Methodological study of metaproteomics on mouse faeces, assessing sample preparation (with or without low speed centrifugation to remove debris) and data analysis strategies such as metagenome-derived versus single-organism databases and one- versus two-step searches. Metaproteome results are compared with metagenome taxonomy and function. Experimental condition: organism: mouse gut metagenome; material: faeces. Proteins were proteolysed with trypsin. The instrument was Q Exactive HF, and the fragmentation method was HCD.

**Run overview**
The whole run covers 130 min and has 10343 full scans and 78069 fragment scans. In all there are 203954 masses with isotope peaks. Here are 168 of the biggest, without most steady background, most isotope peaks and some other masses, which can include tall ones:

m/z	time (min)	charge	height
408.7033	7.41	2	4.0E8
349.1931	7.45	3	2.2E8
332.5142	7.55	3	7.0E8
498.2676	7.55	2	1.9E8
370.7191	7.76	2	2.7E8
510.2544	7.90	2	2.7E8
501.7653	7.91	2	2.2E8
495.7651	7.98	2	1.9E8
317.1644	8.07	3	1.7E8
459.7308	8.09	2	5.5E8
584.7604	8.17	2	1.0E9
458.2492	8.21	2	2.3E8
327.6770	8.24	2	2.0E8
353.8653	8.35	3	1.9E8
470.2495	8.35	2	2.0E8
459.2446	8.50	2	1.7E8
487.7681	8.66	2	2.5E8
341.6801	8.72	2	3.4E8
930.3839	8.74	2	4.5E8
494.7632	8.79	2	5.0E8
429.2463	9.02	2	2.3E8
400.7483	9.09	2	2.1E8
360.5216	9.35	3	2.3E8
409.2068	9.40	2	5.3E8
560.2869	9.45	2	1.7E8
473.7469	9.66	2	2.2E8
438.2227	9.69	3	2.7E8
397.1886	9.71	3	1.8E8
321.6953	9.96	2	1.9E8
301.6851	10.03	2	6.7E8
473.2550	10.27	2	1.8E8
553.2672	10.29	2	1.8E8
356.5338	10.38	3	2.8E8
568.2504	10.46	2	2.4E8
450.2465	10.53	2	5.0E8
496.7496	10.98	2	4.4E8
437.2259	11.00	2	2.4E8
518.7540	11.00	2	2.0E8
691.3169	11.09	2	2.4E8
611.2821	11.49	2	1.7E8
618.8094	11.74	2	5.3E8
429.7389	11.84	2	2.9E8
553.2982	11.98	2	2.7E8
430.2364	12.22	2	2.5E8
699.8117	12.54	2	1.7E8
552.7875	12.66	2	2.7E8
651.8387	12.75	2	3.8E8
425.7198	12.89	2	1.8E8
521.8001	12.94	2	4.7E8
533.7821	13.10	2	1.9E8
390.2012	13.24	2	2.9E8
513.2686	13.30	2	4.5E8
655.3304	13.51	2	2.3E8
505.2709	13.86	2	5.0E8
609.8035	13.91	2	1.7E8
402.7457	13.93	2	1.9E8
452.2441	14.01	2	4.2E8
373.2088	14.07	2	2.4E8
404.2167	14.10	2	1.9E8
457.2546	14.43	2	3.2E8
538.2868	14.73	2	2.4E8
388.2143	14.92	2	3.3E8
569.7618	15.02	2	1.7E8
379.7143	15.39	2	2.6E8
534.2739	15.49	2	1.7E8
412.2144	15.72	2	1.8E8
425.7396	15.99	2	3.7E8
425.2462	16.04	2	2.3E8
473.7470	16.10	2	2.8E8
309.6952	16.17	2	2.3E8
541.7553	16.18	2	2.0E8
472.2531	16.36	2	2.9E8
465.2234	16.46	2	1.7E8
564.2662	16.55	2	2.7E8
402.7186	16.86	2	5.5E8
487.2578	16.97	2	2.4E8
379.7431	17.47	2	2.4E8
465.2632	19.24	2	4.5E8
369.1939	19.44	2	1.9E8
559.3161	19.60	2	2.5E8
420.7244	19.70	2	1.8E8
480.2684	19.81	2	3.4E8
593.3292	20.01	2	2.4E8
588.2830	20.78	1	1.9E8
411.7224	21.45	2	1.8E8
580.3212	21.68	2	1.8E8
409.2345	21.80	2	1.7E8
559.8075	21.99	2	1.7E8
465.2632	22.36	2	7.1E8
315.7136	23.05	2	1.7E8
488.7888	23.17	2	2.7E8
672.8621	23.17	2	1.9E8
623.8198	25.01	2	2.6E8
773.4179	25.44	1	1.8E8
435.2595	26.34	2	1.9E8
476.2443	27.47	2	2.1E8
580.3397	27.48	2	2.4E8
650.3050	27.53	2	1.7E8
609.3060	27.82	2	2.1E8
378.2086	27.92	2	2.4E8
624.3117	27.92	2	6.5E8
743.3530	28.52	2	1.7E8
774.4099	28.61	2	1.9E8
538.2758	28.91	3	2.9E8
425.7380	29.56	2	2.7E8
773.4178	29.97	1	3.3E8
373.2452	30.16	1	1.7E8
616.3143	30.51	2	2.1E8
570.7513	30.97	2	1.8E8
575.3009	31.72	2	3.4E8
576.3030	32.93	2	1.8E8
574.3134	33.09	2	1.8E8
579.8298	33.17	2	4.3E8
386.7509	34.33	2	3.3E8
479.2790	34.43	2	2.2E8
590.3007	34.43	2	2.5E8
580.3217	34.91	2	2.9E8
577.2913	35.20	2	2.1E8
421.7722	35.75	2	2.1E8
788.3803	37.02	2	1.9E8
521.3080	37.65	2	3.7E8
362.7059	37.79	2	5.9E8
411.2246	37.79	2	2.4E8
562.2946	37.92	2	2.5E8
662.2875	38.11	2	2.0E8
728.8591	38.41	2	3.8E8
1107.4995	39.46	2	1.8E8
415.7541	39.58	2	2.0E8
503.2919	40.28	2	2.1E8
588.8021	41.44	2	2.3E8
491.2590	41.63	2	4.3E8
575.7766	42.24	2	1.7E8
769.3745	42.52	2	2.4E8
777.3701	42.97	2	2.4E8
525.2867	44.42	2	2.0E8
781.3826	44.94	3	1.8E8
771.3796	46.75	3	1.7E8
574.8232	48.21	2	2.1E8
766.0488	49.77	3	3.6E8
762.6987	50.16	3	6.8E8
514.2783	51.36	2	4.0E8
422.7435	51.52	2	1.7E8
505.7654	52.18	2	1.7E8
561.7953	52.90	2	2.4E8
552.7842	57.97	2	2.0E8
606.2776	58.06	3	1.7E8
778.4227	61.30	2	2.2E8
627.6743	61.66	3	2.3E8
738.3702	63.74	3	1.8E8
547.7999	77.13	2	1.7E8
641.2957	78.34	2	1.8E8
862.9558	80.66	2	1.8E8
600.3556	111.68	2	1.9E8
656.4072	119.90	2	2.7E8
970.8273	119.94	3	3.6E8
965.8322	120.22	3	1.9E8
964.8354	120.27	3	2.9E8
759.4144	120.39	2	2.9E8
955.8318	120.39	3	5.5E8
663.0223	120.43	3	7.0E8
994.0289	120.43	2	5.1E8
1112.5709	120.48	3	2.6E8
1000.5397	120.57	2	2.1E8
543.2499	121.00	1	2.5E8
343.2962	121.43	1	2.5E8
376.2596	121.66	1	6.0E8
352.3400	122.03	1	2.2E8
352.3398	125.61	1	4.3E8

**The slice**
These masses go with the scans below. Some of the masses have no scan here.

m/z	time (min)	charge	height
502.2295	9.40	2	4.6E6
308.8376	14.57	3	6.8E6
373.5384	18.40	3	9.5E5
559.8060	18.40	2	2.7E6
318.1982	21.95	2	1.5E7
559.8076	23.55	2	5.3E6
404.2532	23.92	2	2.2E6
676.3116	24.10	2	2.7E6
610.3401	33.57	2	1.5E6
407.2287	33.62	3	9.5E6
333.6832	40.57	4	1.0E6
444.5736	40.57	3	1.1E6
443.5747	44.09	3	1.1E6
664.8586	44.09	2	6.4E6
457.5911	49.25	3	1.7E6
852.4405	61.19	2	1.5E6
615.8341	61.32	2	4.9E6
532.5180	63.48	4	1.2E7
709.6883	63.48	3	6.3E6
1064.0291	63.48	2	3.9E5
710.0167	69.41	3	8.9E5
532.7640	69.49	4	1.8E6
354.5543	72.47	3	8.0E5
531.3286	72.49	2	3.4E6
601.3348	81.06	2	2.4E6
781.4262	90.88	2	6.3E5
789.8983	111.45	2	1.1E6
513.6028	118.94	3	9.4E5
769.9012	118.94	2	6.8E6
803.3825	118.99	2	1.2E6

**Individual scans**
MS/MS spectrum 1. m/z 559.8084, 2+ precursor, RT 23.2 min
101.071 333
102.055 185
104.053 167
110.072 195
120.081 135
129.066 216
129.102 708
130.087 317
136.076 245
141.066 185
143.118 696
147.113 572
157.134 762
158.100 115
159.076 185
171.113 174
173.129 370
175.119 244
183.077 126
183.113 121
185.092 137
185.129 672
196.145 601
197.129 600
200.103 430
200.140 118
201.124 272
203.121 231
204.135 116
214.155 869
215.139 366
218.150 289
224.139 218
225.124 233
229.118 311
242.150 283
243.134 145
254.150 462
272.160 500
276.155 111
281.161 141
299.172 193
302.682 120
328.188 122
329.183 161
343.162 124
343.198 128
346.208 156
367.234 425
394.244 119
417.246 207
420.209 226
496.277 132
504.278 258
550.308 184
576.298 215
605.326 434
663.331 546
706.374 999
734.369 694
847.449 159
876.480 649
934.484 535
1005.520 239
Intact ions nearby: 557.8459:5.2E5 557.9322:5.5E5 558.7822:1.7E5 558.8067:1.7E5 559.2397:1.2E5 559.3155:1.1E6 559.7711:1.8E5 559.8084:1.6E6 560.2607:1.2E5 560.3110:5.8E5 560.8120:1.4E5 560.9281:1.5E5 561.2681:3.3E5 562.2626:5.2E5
ID: IASLASGVGSEK
ID confidence: 0.99
Peak assignments: 147.113 -> y1, 276.155 -> y2, 420.209 -> y4, 576.298 -> y6, 663.331 -> y7, 734.369 -> y8, 847.449 -> y9, 934.484 -> y10, 1005.520 -> y11, 185.129 -> b2, 272.160 -> b3, 129.102 -> y1-H2O, 130.087 -> y1-NH3, 254.150 -> b3-H2O, 367.234 -> b4-H2O, 157.134 -> a2, 329.183 -> internal LASG, 343.198 -> internal ASLA, 102.055 -> imm. E

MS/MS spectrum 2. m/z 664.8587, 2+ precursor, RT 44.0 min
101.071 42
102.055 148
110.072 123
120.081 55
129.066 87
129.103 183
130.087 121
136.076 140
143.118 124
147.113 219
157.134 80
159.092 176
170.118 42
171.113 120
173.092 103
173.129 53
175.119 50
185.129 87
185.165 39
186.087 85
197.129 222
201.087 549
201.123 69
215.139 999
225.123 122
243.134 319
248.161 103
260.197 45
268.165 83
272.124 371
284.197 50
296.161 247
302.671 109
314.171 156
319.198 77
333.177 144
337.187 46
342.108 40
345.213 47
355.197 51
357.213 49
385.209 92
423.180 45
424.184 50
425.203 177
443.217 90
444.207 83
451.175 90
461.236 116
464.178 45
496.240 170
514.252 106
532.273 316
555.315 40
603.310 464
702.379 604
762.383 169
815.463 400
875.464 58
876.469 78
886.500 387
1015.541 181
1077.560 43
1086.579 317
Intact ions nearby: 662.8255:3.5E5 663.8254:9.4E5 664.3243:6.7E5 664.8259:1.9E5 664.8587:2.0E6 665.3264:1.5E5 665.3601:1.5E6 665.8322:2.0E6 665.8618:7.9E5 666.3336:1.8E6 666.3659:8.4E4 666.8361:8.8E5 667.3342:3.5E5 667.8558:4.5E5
ID: EIAEAIVAAQGEK
ID confidence: 0.99
Peak assignments: 147.113 -> y1, 333.177 -> y3, 461.236 -> y4, 532.273 -> y5, 603.310 -> y6, 702.379 -> y7, 815.463 -> y8, 886.500 -> y9, 1015.541 -> y10, 1086.579 -> y11, 243.134 -> b2, 314.171 -> b3, 443.217 -> b4, 514.252 -> b5, 129.103 -> y1-H2O, 130.087 -> y1-NH3, 444.207 -> y4-NH3, 225.123 -> b2-H2O, 296.161 -> b3-H2O, 425.203 -> b4-H2O, 496.240 -> b5-H2O, 102.055 -> a1, 215.139 -> a2, 143.118 -> internal VA-CO, 157.134 -> internal IA-CO, 171.113 -> internal VA, 173.092 -> internal AE-CO, 185.129 -> internal IA, 186.087 -> internal QG, 201.087 -> internal AE, 272.124 -> internal AEA, 284.197 -> internal AIV, 385.209 -> internal IAEA, 101.071 -> imm. Q

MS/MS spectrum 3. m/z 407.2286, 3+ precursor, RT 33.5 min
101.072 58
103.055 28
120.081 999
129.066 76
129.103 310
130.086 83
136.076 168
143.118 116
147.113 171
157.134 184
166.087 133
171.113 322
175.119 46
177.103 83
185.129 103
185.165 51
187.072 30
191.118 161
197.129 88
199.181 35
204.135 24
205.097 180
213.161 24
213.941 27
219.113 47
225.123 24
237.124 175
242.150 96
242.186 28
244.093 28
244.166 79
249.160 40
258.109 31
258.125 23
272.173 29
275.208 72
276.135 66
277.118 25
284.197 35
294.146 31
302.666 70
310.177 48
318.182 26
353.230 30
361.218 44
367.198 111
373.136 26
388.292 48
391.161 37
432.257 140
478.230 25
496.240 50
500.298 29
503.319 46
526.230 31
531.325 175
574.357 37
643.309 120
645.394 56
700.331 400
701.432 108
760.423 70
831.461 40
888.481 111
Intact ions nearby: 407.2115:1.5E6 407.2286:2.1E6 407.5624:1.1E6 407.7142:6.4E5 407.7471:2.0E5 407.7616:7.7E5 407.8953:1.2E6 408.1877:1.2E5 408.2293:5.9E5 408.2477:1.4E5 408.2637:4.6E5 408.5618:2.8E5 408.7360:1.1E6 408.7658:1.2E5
ID: IAFGADAADIKK
ID confidence: 0.99
Peak assignments: 147.113 -> y1, 275.208 -> y2, 388.292 -> y3, 503.319 -> y4, 574.357 -> y5, 645.394 -> y6, 760.423 -> y7, 831.461 -> y8, 888.481 -> y9, 185.129 -> b2, 129.103 -> y1-H2O, 130.086 -> y1-NH3, 157.134 -> a2, 244.093 -> internal GAD, 258.109 -> internal ADA, 276.135 -> internal AFG, 373.136 -> internal DAAD, 391.161 -> internal FGAD, 120.081 -> imm. F

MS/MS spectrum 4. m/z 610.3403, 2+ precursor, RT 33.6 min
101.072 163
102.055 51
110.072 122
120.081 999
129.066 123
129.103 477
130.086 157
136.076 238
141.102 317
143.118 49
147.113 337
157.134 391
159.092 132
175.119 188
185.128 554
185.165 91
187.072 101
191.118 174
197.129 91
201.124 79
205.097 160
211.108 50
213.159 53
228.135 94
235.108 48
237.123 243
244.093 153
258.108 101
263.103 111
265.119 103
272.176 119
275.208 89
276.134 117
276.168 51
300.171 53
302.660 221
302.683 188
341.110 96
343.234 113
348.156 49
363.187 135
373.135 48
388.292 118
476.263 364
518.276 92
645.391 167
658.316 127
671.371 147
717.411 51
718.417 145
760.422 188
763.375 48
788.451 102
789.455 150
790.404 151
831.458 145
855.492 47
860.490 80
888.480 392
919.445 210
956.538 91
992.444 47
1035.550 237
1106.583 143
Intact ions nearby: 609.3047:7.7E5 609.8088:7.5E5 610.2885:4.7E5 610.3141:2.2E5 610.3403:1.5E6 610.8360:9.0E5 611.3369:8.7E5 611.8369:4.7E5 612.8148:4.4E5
The same neutral mass as scan 3, in a different charge state and at about the same time. Recurring here: scan 3's b2, y1, y2, y3, y6, y7, y8 and y9.
ID: IAFGADAADIKK
ID confidence: 0.99
Peak assignments: 147.113 -> y1, 275.208 -> y2, 388.292 -> y3, 645.391 -> y6, 760.422 -> y7, 831.458 -> y8, 888.480 -> y9, 1035.550 -> y10, 518.276 -> y10^2, 1106.583 -> y11, 185.128 -> b2, 129.103 -> y1-H2O, 130.086 -> y1-NH3, 157.134 -> a2, 258.108 -> internal ADA, 276.134 -> internal AFG, 373.135 -> internal DAAD, 120.081 -> imm. F
Probably mixed in: AGDDAAGLAISEK (2+, m/z 609.31): 129.066 -> b2, 244.093 -> b3, 363.187 -> y3, 717.411 -> y7, 788.451 -> y8

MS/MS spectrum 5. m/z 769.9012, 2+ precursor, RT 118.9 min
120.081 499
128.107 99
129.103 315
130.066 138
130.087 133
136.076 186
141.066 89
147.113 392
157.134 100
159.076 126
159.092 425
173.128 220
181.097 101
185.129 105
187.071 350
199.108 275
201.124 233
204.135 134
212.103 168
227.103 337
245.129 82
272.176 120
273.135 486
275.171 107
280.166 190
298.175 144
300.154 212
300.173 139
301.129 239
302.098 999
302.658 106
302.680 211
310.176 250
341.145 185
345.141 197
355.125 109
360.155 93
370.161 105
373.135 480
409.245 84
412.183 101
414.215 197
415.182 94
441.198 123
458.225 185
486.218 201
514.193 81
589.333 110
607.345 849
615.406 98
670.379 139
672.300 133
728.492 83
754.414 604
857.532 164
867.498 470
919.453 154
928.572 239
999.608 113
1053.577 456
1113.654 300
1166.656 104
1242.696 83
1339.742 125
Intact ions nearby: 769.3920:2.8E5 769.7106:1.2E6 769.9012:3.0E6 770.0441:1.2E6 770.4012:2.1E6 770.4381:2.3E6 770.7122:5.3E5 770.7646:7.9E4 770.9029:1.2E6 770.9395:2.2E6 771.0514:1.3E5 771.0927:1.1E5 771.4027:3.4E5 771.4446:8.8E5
ID: ADDALWLFPTVYK
ID confidence: 0.99
Peak assignments: 147.113 -> y1, 310.176 -> y2, 409.245 -> y3, 607.345 -> y5, 754.414 -> y6, 867.498 -> y7, 1053.577 -> y8, 1166.656 -> y9, 187.071 -> b2, 302.098 -> b3, 373.135 -> b4, 486.218 -> b5, 672.300 -> b6, 129.103 -> y1-H2O, 130.087 -> y1-NH3, 589.333 -> y5-H2O, 355.125 -> b4-H2O, 159.076 -> a2, 345.141 -> a4, 458.225 -> a5, 157.134 -> internal AL-CO, 173.128 -> internal TV-CO, 181.097 -> internal PT-H2O, 185.129 -> internal AL, 199.108 -> internal PT, 201.124 -> internal TV, 245.129 -> internal FP, 272.176 -> internal LW-CO, 280.166 -> internal PTV-H2O, 298.175 -> internal PTV, 300.154 -> internal DAL, 300.173 -> internal LW, 415.182 -> internal DDAL, 120.081 -> imm. F, 136.076 -> imm. Y, 159.092 -> imm. W

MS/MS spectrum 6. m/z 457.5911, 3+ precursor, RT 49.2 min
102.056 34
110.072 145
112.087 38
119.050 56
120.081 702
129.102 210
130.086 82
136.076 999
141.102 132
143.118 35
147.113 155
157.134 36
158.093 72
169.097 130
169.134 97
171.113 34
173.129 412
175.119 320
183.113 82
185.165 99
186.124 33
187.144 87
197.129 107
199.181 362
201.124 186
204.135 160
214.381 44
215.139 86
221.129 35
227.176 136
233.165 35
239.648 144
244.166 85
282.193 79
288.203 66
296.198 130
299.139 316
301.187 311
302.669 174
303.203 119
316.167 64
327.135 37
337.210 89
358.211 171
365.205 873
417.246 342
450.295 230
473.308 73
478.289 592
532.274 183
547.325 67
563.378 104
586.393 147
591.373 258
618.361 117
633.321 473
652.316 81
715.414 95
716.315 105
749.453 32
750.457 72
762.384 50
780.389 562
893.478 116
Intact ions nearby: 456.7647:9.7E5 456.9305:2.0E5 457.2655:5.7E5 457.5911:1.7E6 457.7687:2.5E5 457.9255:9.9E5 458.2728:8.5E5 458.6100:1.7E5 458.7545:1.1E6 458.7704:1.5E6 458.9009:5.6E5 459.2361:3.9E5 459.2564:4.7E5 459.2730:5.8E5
ID: RAHLLFTDLER
ID confidence: 0.99
Peak assignments: 175.119 -> y1, 417.246 -> y3, 532.274 -> y4, 633.321 -> y5, 780.389 -> y6, 893.478 -> y7, 365.205 -> b3, 478.289 -> b4, 239.648 -> b4^2, 591.373 -> b5, 158.093 -> y1-NH3, 762.384 -> y6-H2O, 337.210 -> a3, 450.295 -> a4, 563.378 -> a5, 199.181 -> internal LL-CO, 227.176 -> internal LL, 102.056 -> imm. E, 110.072 -> imm. H, 112.087 -> imm. R-NH3, 120.081 -> imm. F

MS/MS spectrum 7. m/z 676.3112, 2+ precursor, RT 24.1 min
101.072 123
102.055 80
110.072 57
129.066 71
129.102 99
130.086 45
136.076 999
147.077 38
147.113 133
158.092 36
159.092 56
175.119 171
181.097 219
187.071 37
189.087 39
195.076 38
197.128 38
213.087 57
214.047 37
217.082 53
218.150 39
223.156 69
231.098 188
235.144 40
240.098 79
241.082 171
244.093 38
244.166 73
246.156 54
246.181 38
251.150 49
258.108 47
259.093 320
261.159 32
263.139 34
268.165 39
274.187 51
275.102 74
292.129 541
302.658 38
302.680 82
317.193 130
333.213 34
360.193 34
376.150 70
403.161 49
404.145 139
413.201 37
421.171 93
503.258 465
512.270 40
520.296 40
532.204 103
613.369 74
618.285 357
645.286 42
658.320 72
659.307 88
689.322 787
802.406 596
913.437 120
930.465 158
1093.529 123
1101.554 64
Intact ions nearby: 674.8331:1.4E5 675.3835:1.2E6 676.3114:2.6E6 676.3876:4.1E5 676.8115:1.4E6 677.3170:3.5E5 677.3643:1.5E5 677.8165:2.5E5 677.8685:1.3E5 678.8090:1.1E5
ID: EEYQLADGEAAR
ID confidence: 0.99
Peak assignments: 175.119 -> y1, 246.156 -> y2, 317.193 -> y3, 503.258 -> y5, 618.285 -> y6, 689.322 -> y7, 802.406 -> y8, 930.465 -> y9, 1093.529 -> y10, 259.093 -> b2, 158.092 -> y1-NH3, 913.437 -> y9-NH3, 241.082 -> b2-H2O, 404.145 -> b3-H2O, 532.204 -> b4-H2O, 645.286 -> b5-H2O, 102.055 -> a1, 231.098 -> a2, 187.071 -> internal AD, 240.098 -> internal GEA-H2O, 244.093 -> internal ADG, 258.108 -> internal GEA, 292.129 -> internal YQ, 403.161 -> internal EYQ-H2O, 421.171 -> internal EYQ, 101.072 -> imm. Q, 136.076 -> imm. Y

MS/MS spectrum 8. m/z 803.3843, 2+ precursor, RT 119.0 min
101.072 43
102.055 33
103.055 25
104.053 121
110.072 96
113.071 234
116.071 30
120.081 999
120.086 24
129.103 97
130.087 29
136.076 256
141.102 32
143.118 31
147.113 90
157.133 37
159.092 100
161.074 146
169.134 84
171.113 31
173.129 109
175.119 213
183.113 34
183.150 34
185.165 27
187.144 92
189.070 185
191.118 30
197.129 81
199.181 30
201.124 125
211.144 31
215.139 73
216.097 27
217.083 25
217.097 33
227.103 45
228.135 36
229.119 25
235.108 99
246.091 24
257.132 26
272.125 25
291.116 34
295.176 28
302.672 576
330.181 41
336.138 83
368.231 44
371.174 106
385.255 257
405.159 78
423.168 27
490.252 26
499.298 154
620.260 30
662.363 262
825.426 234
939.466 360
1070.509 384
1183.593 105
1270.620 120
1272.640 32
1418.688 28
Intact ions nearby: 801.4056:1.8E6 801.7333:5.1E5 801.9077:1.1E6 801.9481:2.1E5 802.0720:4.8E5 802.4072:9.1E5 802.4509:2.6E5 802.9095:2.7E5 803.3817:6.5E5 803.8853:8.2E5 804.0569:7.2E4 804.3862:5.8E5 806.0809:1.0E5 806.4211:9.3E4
ID: GMFSIMNYYNPLR
ID confidence: 0.99
Peak assignments: 175.119 -> y1, 385.255 -> y3, 499.298 -> y4, 662.363 -> y5, 825.426 -> y6, 939.466 -> y7, 1070.509 -> y8, 1183.593 -> y9, 1270.620 -> y10, 189.070 -> b2, 336.138 -> b3, 423.168 -> b4, 368.231 -> y3-NH3, 405.159 -> b4-H2O, 161.074 -> a2, 173.129 -> internal SI-CO, 183.113 -> internal SI-H2O, 183.150 -> internal PL-CO, 201.124 -> internal SI, 211.144 -> internal PL, 217.097 -> internal FS-H2O, 235.108 -> internal FS, 246.091 -> internal MN, 104.053 -> imm. M, 120.081 -> imm. F, 136.076 -> imm. Y

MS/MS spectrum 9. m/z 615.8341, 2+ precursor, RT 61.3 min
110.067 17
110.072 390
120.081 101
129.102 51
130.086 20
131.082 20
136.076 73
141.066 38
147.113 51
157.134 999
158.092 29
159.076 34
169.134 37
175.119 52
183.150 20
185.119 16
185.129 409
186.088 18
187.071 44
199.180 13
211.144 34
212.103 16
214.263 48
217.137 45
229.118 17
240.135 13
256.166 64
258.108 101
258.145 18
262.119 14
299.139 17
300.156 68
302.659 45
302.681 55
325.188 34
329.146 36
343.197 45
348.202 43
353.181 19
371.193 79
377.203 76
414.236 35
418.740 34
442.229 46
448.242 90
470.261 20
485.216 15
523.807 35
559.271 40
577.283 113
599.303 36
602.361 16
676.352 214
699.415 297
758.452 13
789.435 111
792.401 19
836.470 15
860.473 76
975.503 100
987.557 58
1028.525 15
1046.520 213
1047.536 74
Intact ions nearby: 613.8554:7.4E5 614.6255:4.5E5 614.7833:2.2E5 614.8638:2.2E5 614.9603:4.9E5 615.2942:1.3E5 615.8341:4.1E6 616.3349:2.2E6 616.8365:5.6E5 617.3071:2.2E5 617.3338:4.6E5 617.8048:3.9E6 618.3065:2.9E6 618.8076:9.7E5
ID: AIADAIVEATEK
ID confidence: 0.99
Peak assignments: 147.113 -> y1, 377.203 -> y3, 448.242 -> y4, 577.283 -> y5, 676.352 -> y6, 789.435 -> y7, 860.473 -> y8, 975.503 -> y9, 185.129 -> b2, 256.166 -> b3, 371.193 -> b4, 442.229 -> b5, 129.102 -> y1-H2O, 130.086 -> y1-NH3, 258.145 -> y2-H2O, 559.271 -> y5-H2O, 1028.525 -> y10-H2O, 353.181 -> b4-H2O, 157.134 -> a2, 343.197 -> a4, 414.236 -> a5, 159.076 -> internal AD-CO, 187.071 -> internal AD, 229.118 -> internal VE, 258.108 -> internal ADA, 300.156 -> internal IAD

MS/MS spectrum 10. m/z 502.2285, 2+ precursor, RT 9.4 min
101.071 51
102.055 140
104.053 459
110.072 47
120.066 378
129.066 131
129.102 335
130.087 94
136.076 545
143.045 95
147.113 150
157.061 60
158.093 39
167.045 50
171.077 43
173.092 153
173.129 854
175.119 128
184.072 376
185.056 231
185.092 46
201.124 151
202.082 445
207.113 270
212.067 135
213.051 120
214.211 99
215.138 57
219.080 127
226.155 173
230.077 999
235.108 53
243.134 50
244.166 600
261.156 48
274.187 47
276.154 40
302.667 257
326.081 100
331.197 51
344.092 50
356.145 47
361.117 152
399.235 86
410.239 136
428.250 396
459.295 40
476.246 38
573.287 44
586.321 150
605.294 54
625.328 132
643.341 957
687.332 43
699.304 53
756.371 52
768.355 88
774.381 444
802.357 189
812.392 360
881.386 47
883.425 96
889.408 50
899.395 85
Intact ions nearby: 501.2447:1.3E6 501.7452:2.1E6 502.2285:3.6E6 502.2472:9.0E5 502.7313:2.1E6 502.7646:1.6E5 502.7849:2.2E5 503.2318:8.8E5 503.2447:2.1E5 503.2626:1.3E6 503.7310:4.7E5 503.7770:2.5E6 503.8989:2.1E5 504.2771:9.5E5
ID: NDMGGTPSPK
ID confidence: 0.99
Peak assignments: 147.113 -> y1, 244.166 -> y2, 331.197 -> y3, 428.250 -> y4, 586.321 -> y6, 643.341 -> y7, 774.381 -> y8, 889.408 -> y9, 230.077 -> b2, 361.117 -> b3, 129.102 -> y1-H2O, 130.087 -> y1-NH3, 226.155 -> y2-H2O, 410.239 -> y4-H2O, 625.328 -> y7-H2O, 756.371 -> y8-H2O, 212.067 -> b2-H2O, 213.051 -> b2-NH3, 344.092 -> b3-NH3, 202.082 -> a2, 185.092 -> internal PS, 104.053 -> imm. M

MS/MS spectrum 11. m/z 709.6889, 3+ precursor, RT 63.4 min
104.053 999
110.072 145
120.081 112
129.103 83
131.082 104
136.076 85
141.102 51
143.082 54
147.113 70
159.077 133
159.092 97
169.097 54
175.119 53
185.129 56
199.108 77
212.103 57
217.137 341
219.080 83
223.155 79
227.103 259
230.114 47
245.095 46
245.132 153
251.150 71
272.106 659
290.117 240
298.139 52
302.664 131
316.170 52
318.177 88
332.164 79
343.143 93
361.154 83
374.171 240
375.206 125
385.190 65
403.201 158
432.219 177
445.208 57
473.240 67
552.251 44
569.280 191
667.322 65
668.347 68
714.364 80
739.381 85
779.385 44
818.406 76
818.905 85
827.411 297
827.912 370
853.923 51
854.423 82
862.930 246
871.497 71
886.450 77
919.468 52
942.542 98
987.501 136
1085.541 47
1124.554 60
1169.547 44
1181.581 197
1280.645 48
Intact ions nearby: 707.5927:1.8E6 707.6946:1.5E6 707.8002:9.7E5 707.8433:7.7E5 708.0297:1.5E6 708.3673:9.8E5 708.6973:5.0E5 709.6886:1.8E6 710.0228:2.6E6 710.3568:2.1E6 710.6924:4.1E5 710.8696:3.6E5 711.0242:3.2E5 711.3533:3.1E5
ID: ASMIAPEFVGHTFAVHNGNK
ID confidence: 0.99
Peak assignments: 147.113 -> y1, 131.082 -> y2^2, 318.177 -> y3, 432.219 -> y4, 569.280 -> y5, 668.347 -> y6, 739.381 -> y7, 886.450 -> y8, 987.501 -> y9, 1124.554 -> y10, 1181.581 -> y11, 1280.645 -> y12, 714.364 -> y13^2, 827.411 -> y15^2, 862.930 -> y16^2, 919.468 -> y17^2, 159.077 -> b2, 290.117 -> b3, 403.201 -> b4, 129.103 -> y1-H2O, 552.251 -> y5-NH3, 818.406 -> y15-H2O^2, 818.905 -> y15-NH3^2, 853.923 -> y16-H2O^2, 854.423 -> y16-NH3^2, 272.106 -> b3-H2O, 385.190 -> b4-H2O, 375.206 -> a4, 141.102 -> internal AP-CO, 169.097 -> internal AP, 185.129 -> internal IA, 199.108 -> internal PE-CO, 217.137 -> internal MI-CO, 219.080 -> internal SM, 227.103 -> internal PE, 245.132 -> internal MI, 298.139 -> internal APE, 316.170 -> internal MIA, 332.164 -> internal SMI, 374.171 -> internal PEF, 445.208 -> internal APEF, 473.240 -> internal PEFV, 667.322 -> internal PEFVGH, 104.053 -> imm. M, 110.072 -> imm. H, 120.081 -> imm. F, 827.912 -> y15^2+i

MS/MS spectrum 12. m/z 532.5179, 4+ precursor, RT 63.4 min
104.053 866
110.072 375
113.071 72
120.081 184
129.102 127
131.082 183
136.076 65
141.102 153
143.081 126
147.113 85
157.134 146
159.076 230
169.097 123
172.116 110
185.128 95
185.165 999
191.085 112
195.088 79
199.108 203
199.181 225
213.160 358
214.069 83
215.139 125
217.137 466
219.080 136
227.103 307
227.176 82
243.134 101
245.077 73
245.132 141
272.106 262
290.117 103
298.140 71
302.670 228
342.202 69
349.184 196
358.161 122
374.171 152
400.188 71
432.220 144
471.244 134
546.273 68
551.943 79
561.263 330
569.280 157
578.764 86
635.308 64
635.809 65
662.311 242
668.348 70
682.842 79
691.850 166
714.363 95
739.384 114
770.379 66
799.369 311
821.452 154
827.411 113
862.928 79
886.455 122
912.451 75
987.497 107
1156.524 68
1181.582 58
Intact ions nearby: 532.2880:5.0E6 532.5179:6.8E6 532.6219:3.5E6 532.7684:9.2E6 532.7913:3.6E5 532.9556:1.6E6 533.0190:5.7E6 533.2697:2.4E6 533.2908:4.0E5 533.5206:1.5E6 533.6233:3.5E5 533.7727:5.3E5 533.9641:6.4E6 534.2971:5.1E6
Same neutral mass as scan 11, in a different charge state and at about the same time. Shared peaks include scan 11's y6, y7, y8, y9, y11, y13^2, y15^2 and y16^2.
ID: ASMIAPEFVGHTFAVHNGNK
ID confidence: 0.99
Peak assignments: 147.113 -> y1, 131.082 -> y2^2, 432.220 -> y4, 569.280 -> y5, 668.348 -> y6, 739.384 -> y7, 886.455 -> y8, 987.497 -> y9, 1181.582 -> y11, 714.363 -> y13^2, 827.411 -> y15^2, 551.943 -> y15^3, 862.928 -> y16^2, 159.076 -> b2, 290.117 -> b3, 129.102 -> y1-H2O, 272.106 -> b3-H2O, 298.140 -> internal APE, 374.171 -> internal PEF, 104.053 -> imm. M, 110.072 -> imm. H, 120.081 -> imm. F

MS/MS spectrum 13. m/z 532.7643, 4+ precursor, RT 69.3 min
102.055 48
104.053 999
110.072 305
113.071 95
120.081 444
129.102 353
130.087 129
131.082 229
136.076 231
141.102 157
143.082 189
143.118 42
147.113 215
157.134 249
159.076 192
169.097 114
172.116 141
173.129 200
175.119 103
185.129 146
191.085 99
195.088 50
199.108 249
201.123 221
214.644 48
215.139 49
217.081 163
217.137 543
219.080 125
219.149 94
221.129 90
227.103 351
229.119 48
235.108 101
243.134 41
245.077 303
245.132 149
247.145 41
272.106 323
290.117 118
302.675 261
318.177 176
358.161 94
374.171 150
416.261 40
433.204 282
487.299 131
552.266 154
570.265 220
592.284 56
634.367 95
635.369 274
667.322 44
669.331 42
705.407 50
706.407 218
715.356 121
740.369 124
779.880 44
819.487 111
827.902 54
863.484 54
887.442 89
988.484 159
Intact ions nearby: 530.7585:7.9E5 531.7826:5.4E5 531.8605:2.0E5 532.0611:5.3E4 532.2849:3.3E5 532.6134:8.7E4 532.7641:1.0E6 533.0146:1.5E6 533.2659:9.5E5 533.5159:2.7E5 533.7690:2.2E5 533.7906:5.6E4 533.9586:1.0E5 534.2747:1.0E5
Compared with scan 11, this peptide measures about 0.98 Da heavier. The peaks in common include that scan's b2, b3, y1, y2^2 and y3. Moved by the same mass: that scan's y4 to 433.204, y5 to 570.265, y6 to 669.331, y7 to 740.369, y8 to 887.442.
ID: ASMIAPEFVGHTFAVHN(+0.98)GNK
ID confidence: 0.95
Peak assignments: 147.113 -> y1, 131.082 -> y2^2, 318.177 -> y3, 433.204 -> y4, 570.265 -> y5, 669.331 -> y6, 740.369 -> y7, 887.442 -> y8, 988.484 -> y9, 827.902 -> y15^2, 552.266 -> y15^3, 159.076 -> b2, 290.117 -> b3, 129.102 -> y1-H2O, 130.087 -> y1-NH3, 272.106 -> b3-H2O, 374.171 -> internal PEF, 667.322 -> internal PEFVGH, 102.055 -> imm. E, 104.053 -> imm. M, 110.072 -> imm. H, 120.081 -> imm. F

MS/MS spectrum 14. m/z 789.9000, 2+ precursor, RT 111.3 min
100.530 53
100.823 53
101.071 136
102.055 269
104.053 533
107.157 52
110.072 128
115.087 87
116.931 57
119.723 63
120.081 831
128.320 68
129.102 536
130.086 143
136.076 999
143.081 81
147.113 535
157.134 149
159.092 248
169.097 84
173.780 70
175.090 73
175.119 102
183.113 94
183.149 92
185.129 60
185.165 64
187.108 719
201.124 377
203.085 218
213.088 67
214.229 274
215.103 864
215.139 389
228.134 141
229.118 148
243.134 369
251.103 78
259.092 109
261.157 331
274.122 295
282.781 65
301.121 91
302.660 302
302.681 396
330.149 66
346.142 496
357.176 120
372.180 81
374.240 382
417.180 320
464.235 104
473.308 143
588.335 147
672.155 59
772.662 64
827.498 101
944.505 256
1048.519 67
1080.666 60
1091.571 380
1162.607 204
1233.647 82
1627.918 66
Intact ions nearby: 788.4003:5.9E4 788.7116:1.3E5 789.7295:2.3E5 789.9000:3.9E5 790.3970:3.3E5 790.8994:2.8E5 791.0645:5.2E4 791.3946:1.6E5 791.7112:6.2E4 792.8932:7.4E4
ID: DVMAAFDQIDVLNK
ID confidence: 0.99
Peak assignments: 147.113 -> y1, 261.157 -> y2, 374.240 -> y3, 473.308 -> y4, 588.335 -> y5, 944.505 -> y8, 1091.571 -> y9, 1162.607 -> y10, 1233.647 -> y11, 215.103 -> b2, 346.142 -> b3, 417.180 -> b4, 129.102 -> y1-H2O, 130.086 -> y1-NH3, 187.108 -> a2, 115.087 -> internal AA-CO, 143.081 -> internal AA, 175.090 -> internal MA-CO, 201.124 -> internal ID-CO, 203.085 -> internal MA, 228.134 -> internal LN, 229.118 -> internal ID, 274.122 -> internal MAA, 357.176 -> internal DQI, 101.071 -> imm. Q, 104.053 -> imm. M, 120.081 -> imm. F

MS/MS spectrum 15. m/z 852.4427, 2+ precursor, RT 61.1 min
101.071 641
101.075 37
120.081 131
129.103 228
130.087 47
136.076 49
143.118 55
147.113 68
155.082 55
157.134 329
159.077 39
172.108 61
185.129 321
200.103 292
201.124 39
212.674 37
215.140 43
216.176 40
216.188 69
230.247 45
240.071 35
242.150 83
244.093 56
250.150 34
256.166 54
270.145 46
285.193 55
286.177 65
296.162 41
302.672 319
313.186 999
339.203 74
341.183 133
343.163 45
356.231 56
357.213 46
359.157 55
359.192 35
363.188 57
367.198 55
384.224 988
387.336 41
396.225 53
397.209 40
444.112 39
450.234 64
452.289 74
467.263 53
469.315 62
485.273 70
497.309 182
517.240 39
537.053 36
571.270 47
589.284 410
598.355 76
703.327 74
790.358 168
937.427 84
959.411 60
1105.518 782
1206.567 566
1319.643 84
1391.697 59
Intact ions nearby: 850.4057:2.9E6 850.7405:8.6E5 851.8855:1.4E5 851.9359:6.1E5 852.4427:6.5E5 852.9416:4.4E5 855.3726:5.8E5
ID: ALQAITPAFSNPETDK picked at isotope +1
ID confidence: 0.99
Peak assignments: 147.113 -> y1, 363.188 -> y3, 589.284 -> y5, 703.327 -> y6, 790.358 -> y7, 937.427 -> y8, 1105.518 -> y10, 1206.567 -> y11, 1319.643 -> y12, 185.129 -> b2, 313.186 -> b3, 384.224 -> b4, 497.309 -> b5, 598.355 -> b6, 129.103 -> y1-H2O, 130.087 -> y1-NH3, 571.270 -> y5-H2O, 296.162 -> b3-NH3, 367.198 -> b4-NH3, 157.134 -> a2, 285.193 -> a3, 356.231 -> a4, 469.315 -> a5, 172.108 -> internal QA-CO, 200.103 -> internal QA, 215.140 -> internal IT, 242.150 -> internal LQ, 270.145 -> internal TPA, 286.177 -> internal AIT, 517.240 -> internal PAFSN, 101.071 -> imm. Q, 120.081 -> imm. F

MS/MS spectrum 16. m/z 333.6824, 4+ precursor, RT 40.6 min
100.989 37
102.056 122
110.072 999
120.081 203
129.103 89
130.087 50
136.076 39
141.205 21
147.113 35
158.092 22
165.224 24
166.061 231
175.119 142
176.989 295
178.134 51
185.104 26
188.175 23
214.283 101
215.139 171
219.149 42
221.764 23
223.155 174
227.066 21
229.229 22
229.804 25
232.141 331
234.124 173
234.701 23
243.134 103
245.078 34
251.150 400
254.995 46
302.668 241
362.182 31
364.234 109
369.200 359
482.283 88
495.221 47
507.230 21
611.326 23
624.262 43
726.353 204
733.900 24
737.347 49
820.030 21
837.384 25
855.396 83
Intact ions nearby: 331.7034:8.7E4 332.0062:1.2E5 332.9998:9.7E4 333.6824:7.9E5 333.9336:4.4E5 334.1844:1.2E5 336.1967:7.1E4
ID: LLHLEDELHGR
ID confidence: 0.95
Peak assignments: 175.119 -> y1, 232.141 -> y2, 369.200 -> y3, 185.104 -> y3^2, 482.283 -> y4, 611.326 -> y5, 726.353 -> y6, 855.396 -> y7, 364.234 -> b3, 158.092 -> y1-NH3, 837.384 -> y7-H2O, 215.139 -> internal LE-CO, 223.155 -> internal LH-CO, 227.066 -> internal ED-H2O, 243.134 -> internal LE, 245.078 -> internal ED, 251.150 -> internal LH, 495.221 -> internal HLED, 102.056 -> imm. E, 110.072 -> imm. H

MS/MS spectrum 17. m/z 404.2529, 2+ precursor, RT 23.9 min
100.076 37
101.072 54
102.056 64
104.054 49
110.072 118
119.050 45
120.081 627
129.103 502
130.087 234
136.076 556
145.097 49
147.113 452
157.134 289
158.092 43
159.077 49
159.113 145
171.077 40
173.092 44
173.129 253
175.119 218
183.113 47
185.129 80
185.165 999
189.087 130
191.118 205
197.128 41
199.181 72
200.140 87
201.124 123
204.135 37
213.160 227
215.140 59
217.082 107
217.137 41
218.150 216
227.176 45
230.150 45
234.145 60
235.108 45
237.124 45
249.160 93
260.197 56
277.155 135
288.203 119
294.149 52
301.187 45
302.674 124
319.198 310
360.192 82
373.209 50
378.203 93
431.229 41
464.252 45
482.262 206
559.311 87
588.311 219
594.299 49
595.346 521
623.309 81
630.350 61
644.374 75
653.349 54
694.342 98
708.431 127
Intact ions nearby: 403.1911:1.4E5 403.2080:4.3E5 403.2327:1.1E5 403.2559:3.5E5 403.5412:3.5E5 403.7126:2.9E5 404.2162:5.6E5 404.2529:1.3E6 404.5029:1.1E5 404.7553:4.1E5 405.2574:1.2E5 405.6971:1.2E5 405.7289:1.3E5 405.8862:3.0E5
ID: no reliable match

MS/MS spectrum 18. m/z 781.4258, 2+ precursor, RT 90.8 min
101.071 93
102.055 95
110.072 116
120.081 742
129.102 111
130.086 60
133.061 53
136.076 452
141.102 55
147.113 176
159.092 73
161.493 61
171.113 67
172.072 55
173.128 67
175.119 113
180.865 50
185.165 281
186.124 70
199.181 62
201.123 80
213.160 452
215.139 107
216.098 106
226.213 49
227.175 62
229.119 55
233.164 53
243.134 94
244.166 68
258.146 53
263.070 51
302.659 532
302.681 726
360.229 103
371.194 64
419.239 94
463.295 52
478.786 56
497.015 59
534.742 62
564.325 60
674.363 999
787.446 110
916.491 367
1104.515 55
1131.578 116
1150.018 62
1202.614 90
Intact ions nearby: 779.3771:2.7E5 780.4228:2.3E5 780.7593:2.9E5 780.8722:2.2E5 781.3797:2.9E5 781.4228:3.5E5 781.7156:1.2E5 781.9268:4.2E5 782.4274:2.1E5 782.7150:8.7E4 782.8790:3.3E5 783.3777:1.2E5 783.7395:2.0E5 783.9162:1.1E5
ID: VLFASQEIPASPFR
ID confidence: 0.95
Peak assignments: 175.119 -> y1, 419.239 -> y3, 674.363 -> y6, 787.446 -> y7, 916.491 -> y8, 1131.578 -> y10, 1202.614 -> y11, 213.160 -> b2, 360.229 -> b3, 185.165 -> a2, 215.139 -> internal EI-CO, 216.098 -> internal SQ, 243.134 -> internal EI, 371.194 -> internal QEI, 101.071 -> imm. Q, 102.055 -> imm. E, 120.081 -> imm. F

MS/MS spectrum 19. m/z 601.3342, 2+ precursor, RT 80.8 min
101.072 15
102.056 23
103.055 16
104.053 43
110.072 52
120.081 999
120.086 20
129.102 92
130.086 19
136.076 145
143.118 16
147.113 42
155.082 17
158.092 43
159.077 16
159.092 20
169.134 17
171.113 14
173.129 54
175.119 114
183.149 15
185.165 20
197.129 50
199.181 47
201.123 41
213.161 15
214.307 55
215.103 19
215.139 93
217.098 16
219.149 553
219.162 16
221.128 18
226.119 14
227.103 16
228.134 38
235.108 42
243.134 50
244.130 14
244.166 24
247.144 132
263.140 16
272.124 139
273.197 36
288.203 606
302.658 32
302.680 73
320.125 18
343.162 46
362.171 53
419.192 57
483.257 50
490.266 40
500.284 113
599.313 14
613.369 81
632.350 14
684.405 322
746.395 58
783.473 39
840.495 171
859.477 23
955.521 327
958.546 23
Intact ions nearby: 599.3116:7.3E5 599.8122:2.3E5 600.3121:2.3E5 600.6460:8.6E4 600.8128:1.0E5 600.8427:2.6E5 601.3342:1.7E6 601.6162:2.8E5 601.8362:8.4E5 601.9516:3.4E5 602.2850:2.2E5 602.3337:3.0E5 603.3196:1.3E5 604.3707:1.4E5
ID: FVDGVAIPDLR
ID confidence: 0.99
Peak assignments: 175.119 -> y1, 288.203 -> y2, 500.284 -> y4, 613.369 -> y5, 684.405 -> y6, 783.473 -> y7, 840.495 -> y8, 955.521 -> y9, 247.144 -> b2, 362.171 -> b3, 419.192 -> b4, 158.092 -> y1-NH3, 483.257 -> y4-NH3, 219.149 -> a2, 143.118 -> internal VA-CO, 171.113 -> internal VA, 215.103 -> internal VD, 228.134 -> internal GVA, 272.124 -> internal VDG, 343.162 -> internal DGVA, 120.081 -> imm. F

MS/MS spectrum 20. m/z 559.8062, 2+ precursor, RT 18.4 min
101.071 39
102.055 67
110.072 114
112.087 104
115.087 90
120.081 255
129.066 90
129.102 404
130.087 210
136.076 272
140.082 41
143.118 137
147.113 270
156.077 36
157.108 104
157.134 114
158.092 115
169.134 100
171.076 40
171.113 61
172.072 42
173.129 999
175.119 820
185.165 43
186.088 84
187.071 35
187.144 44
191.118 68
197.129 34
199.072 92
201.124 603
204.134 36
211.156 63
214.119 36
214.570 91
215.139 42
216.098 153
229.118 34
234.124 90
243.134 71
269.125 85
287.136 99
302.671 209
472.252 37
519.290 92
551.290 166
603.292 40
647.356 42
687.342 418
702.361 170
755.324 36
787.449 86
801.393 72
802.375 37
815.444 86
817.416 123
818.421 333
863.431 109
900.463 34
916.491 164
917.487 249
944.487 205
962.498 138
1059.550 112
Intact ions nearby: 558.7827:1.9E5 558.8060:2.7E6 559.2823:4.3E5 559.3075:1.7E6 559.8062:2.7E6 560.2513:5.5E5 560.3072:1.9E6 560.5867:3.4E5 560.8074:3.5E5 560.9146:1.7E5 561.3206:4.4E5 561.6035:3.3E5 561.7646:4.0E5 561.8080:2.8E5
ID: RVSEMVIER
ID confidence: 0.99
Peak assignments: 175.119 -> y1, 647.356 -> y5, 863.431 -> y7, 962.498 -> y8, 472.252 -> b4, 603.292 -> b5, 702.361 -> b6, 815.444 -> b7, 944.487 -> b8, 157.108 -> y1-H2O, 158.092 -> y1-NH3, 287.136 -> y2-NH3, 787.449 -> a7, 916.491 -> a8, 551.290 -> parent-NH3^2, 102.055 -> imm. E, 112.087 -> imm. R-NH3

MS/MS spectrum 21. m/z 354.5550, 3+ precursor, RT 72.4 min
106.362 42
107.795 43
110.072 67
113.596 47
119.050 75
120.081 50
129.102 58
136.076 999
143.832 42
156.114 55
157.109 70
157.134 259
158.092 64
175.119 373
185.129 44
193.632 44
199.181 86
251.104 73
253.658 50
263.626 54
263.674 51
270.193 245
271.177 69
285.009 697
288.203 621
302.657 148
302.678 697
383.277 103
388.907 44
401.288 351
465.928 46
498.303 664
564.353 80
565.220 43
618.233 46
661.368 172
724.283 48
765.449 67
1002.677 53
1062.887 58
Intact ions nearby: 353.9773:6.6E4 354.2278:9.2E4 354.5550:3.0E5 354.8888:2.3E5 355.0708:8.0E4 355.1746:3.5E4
ID: RLLDYLIR
ID confidence: 0.95
Peak assignments: 175.119 -> y1, 288.203 -> y2, 401.288 -> y3, 564.353 -> y4, 270.193 -> b2, 383.277 -> b3, 498.303 -> b4, 661.368 -> b5, 157.109 -> y1-H2O, 158.092 -> y1-NH3, 271.177 -> y2-NH3, 136.076 -> imm. Y

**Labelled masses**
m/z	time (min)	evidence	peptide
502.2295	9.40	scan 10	NDMGGTPSPK
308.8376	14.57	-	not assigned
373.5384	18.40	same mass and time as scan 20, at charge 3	RVSEMVIER
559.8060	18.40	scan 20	RVSEMVIER
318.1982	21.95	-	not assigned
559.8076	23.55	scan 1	IASLASGVGSEK
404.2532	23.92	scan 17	not assigned
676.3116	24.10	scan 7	EEYQLADGEAAR
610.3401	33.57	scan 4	IAFGADAADIKK
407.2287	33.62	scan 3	IAFGADAADIKK
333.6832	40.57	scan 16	LLHLEDELHGR
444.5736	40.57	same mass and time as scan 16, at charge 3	LLHLEDELHGR
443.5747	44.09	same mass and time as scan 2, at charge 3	EIAEAIVAAQGEK
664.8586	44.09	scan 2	EIAEAIVAAQGEK
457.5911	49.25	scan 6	RAHLLFTDLER
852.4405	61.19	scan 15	ALQAITPAFSNPETDK picked at isotope +1
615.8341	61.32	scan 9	AIADAIVEATEK
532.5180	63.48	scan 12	ASMIAPEFVGHTFAVHNGNK
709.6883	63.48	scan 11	ASMIAPEFVGHTFAVHNGNK
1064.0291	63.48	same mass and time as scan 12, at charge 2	ASMIAPEFVGHTFAVHNGNK
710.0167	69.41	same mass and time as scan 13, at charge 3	ASMIAPEFVGHTFAVHN(+0.98)GNK
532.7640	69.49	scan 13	ASMIAPEFVGHTFAVHN(+0.98)GNK
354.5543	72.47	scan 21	RLLDYLIR
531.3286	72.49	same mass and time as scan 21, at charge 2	RLLDYLIR
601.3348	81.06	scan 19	FVDGVAIPDLR
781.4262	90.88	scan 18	VLFASQEIPASPFR
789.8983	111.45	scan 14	DVMAAFDQIDVLNK
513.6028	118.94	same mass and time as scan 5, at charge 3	ADDALWLFPTVYK
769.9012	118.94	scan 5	ADDALWLFPTVYK
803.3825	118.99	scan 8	GMFSIMNYYNPLR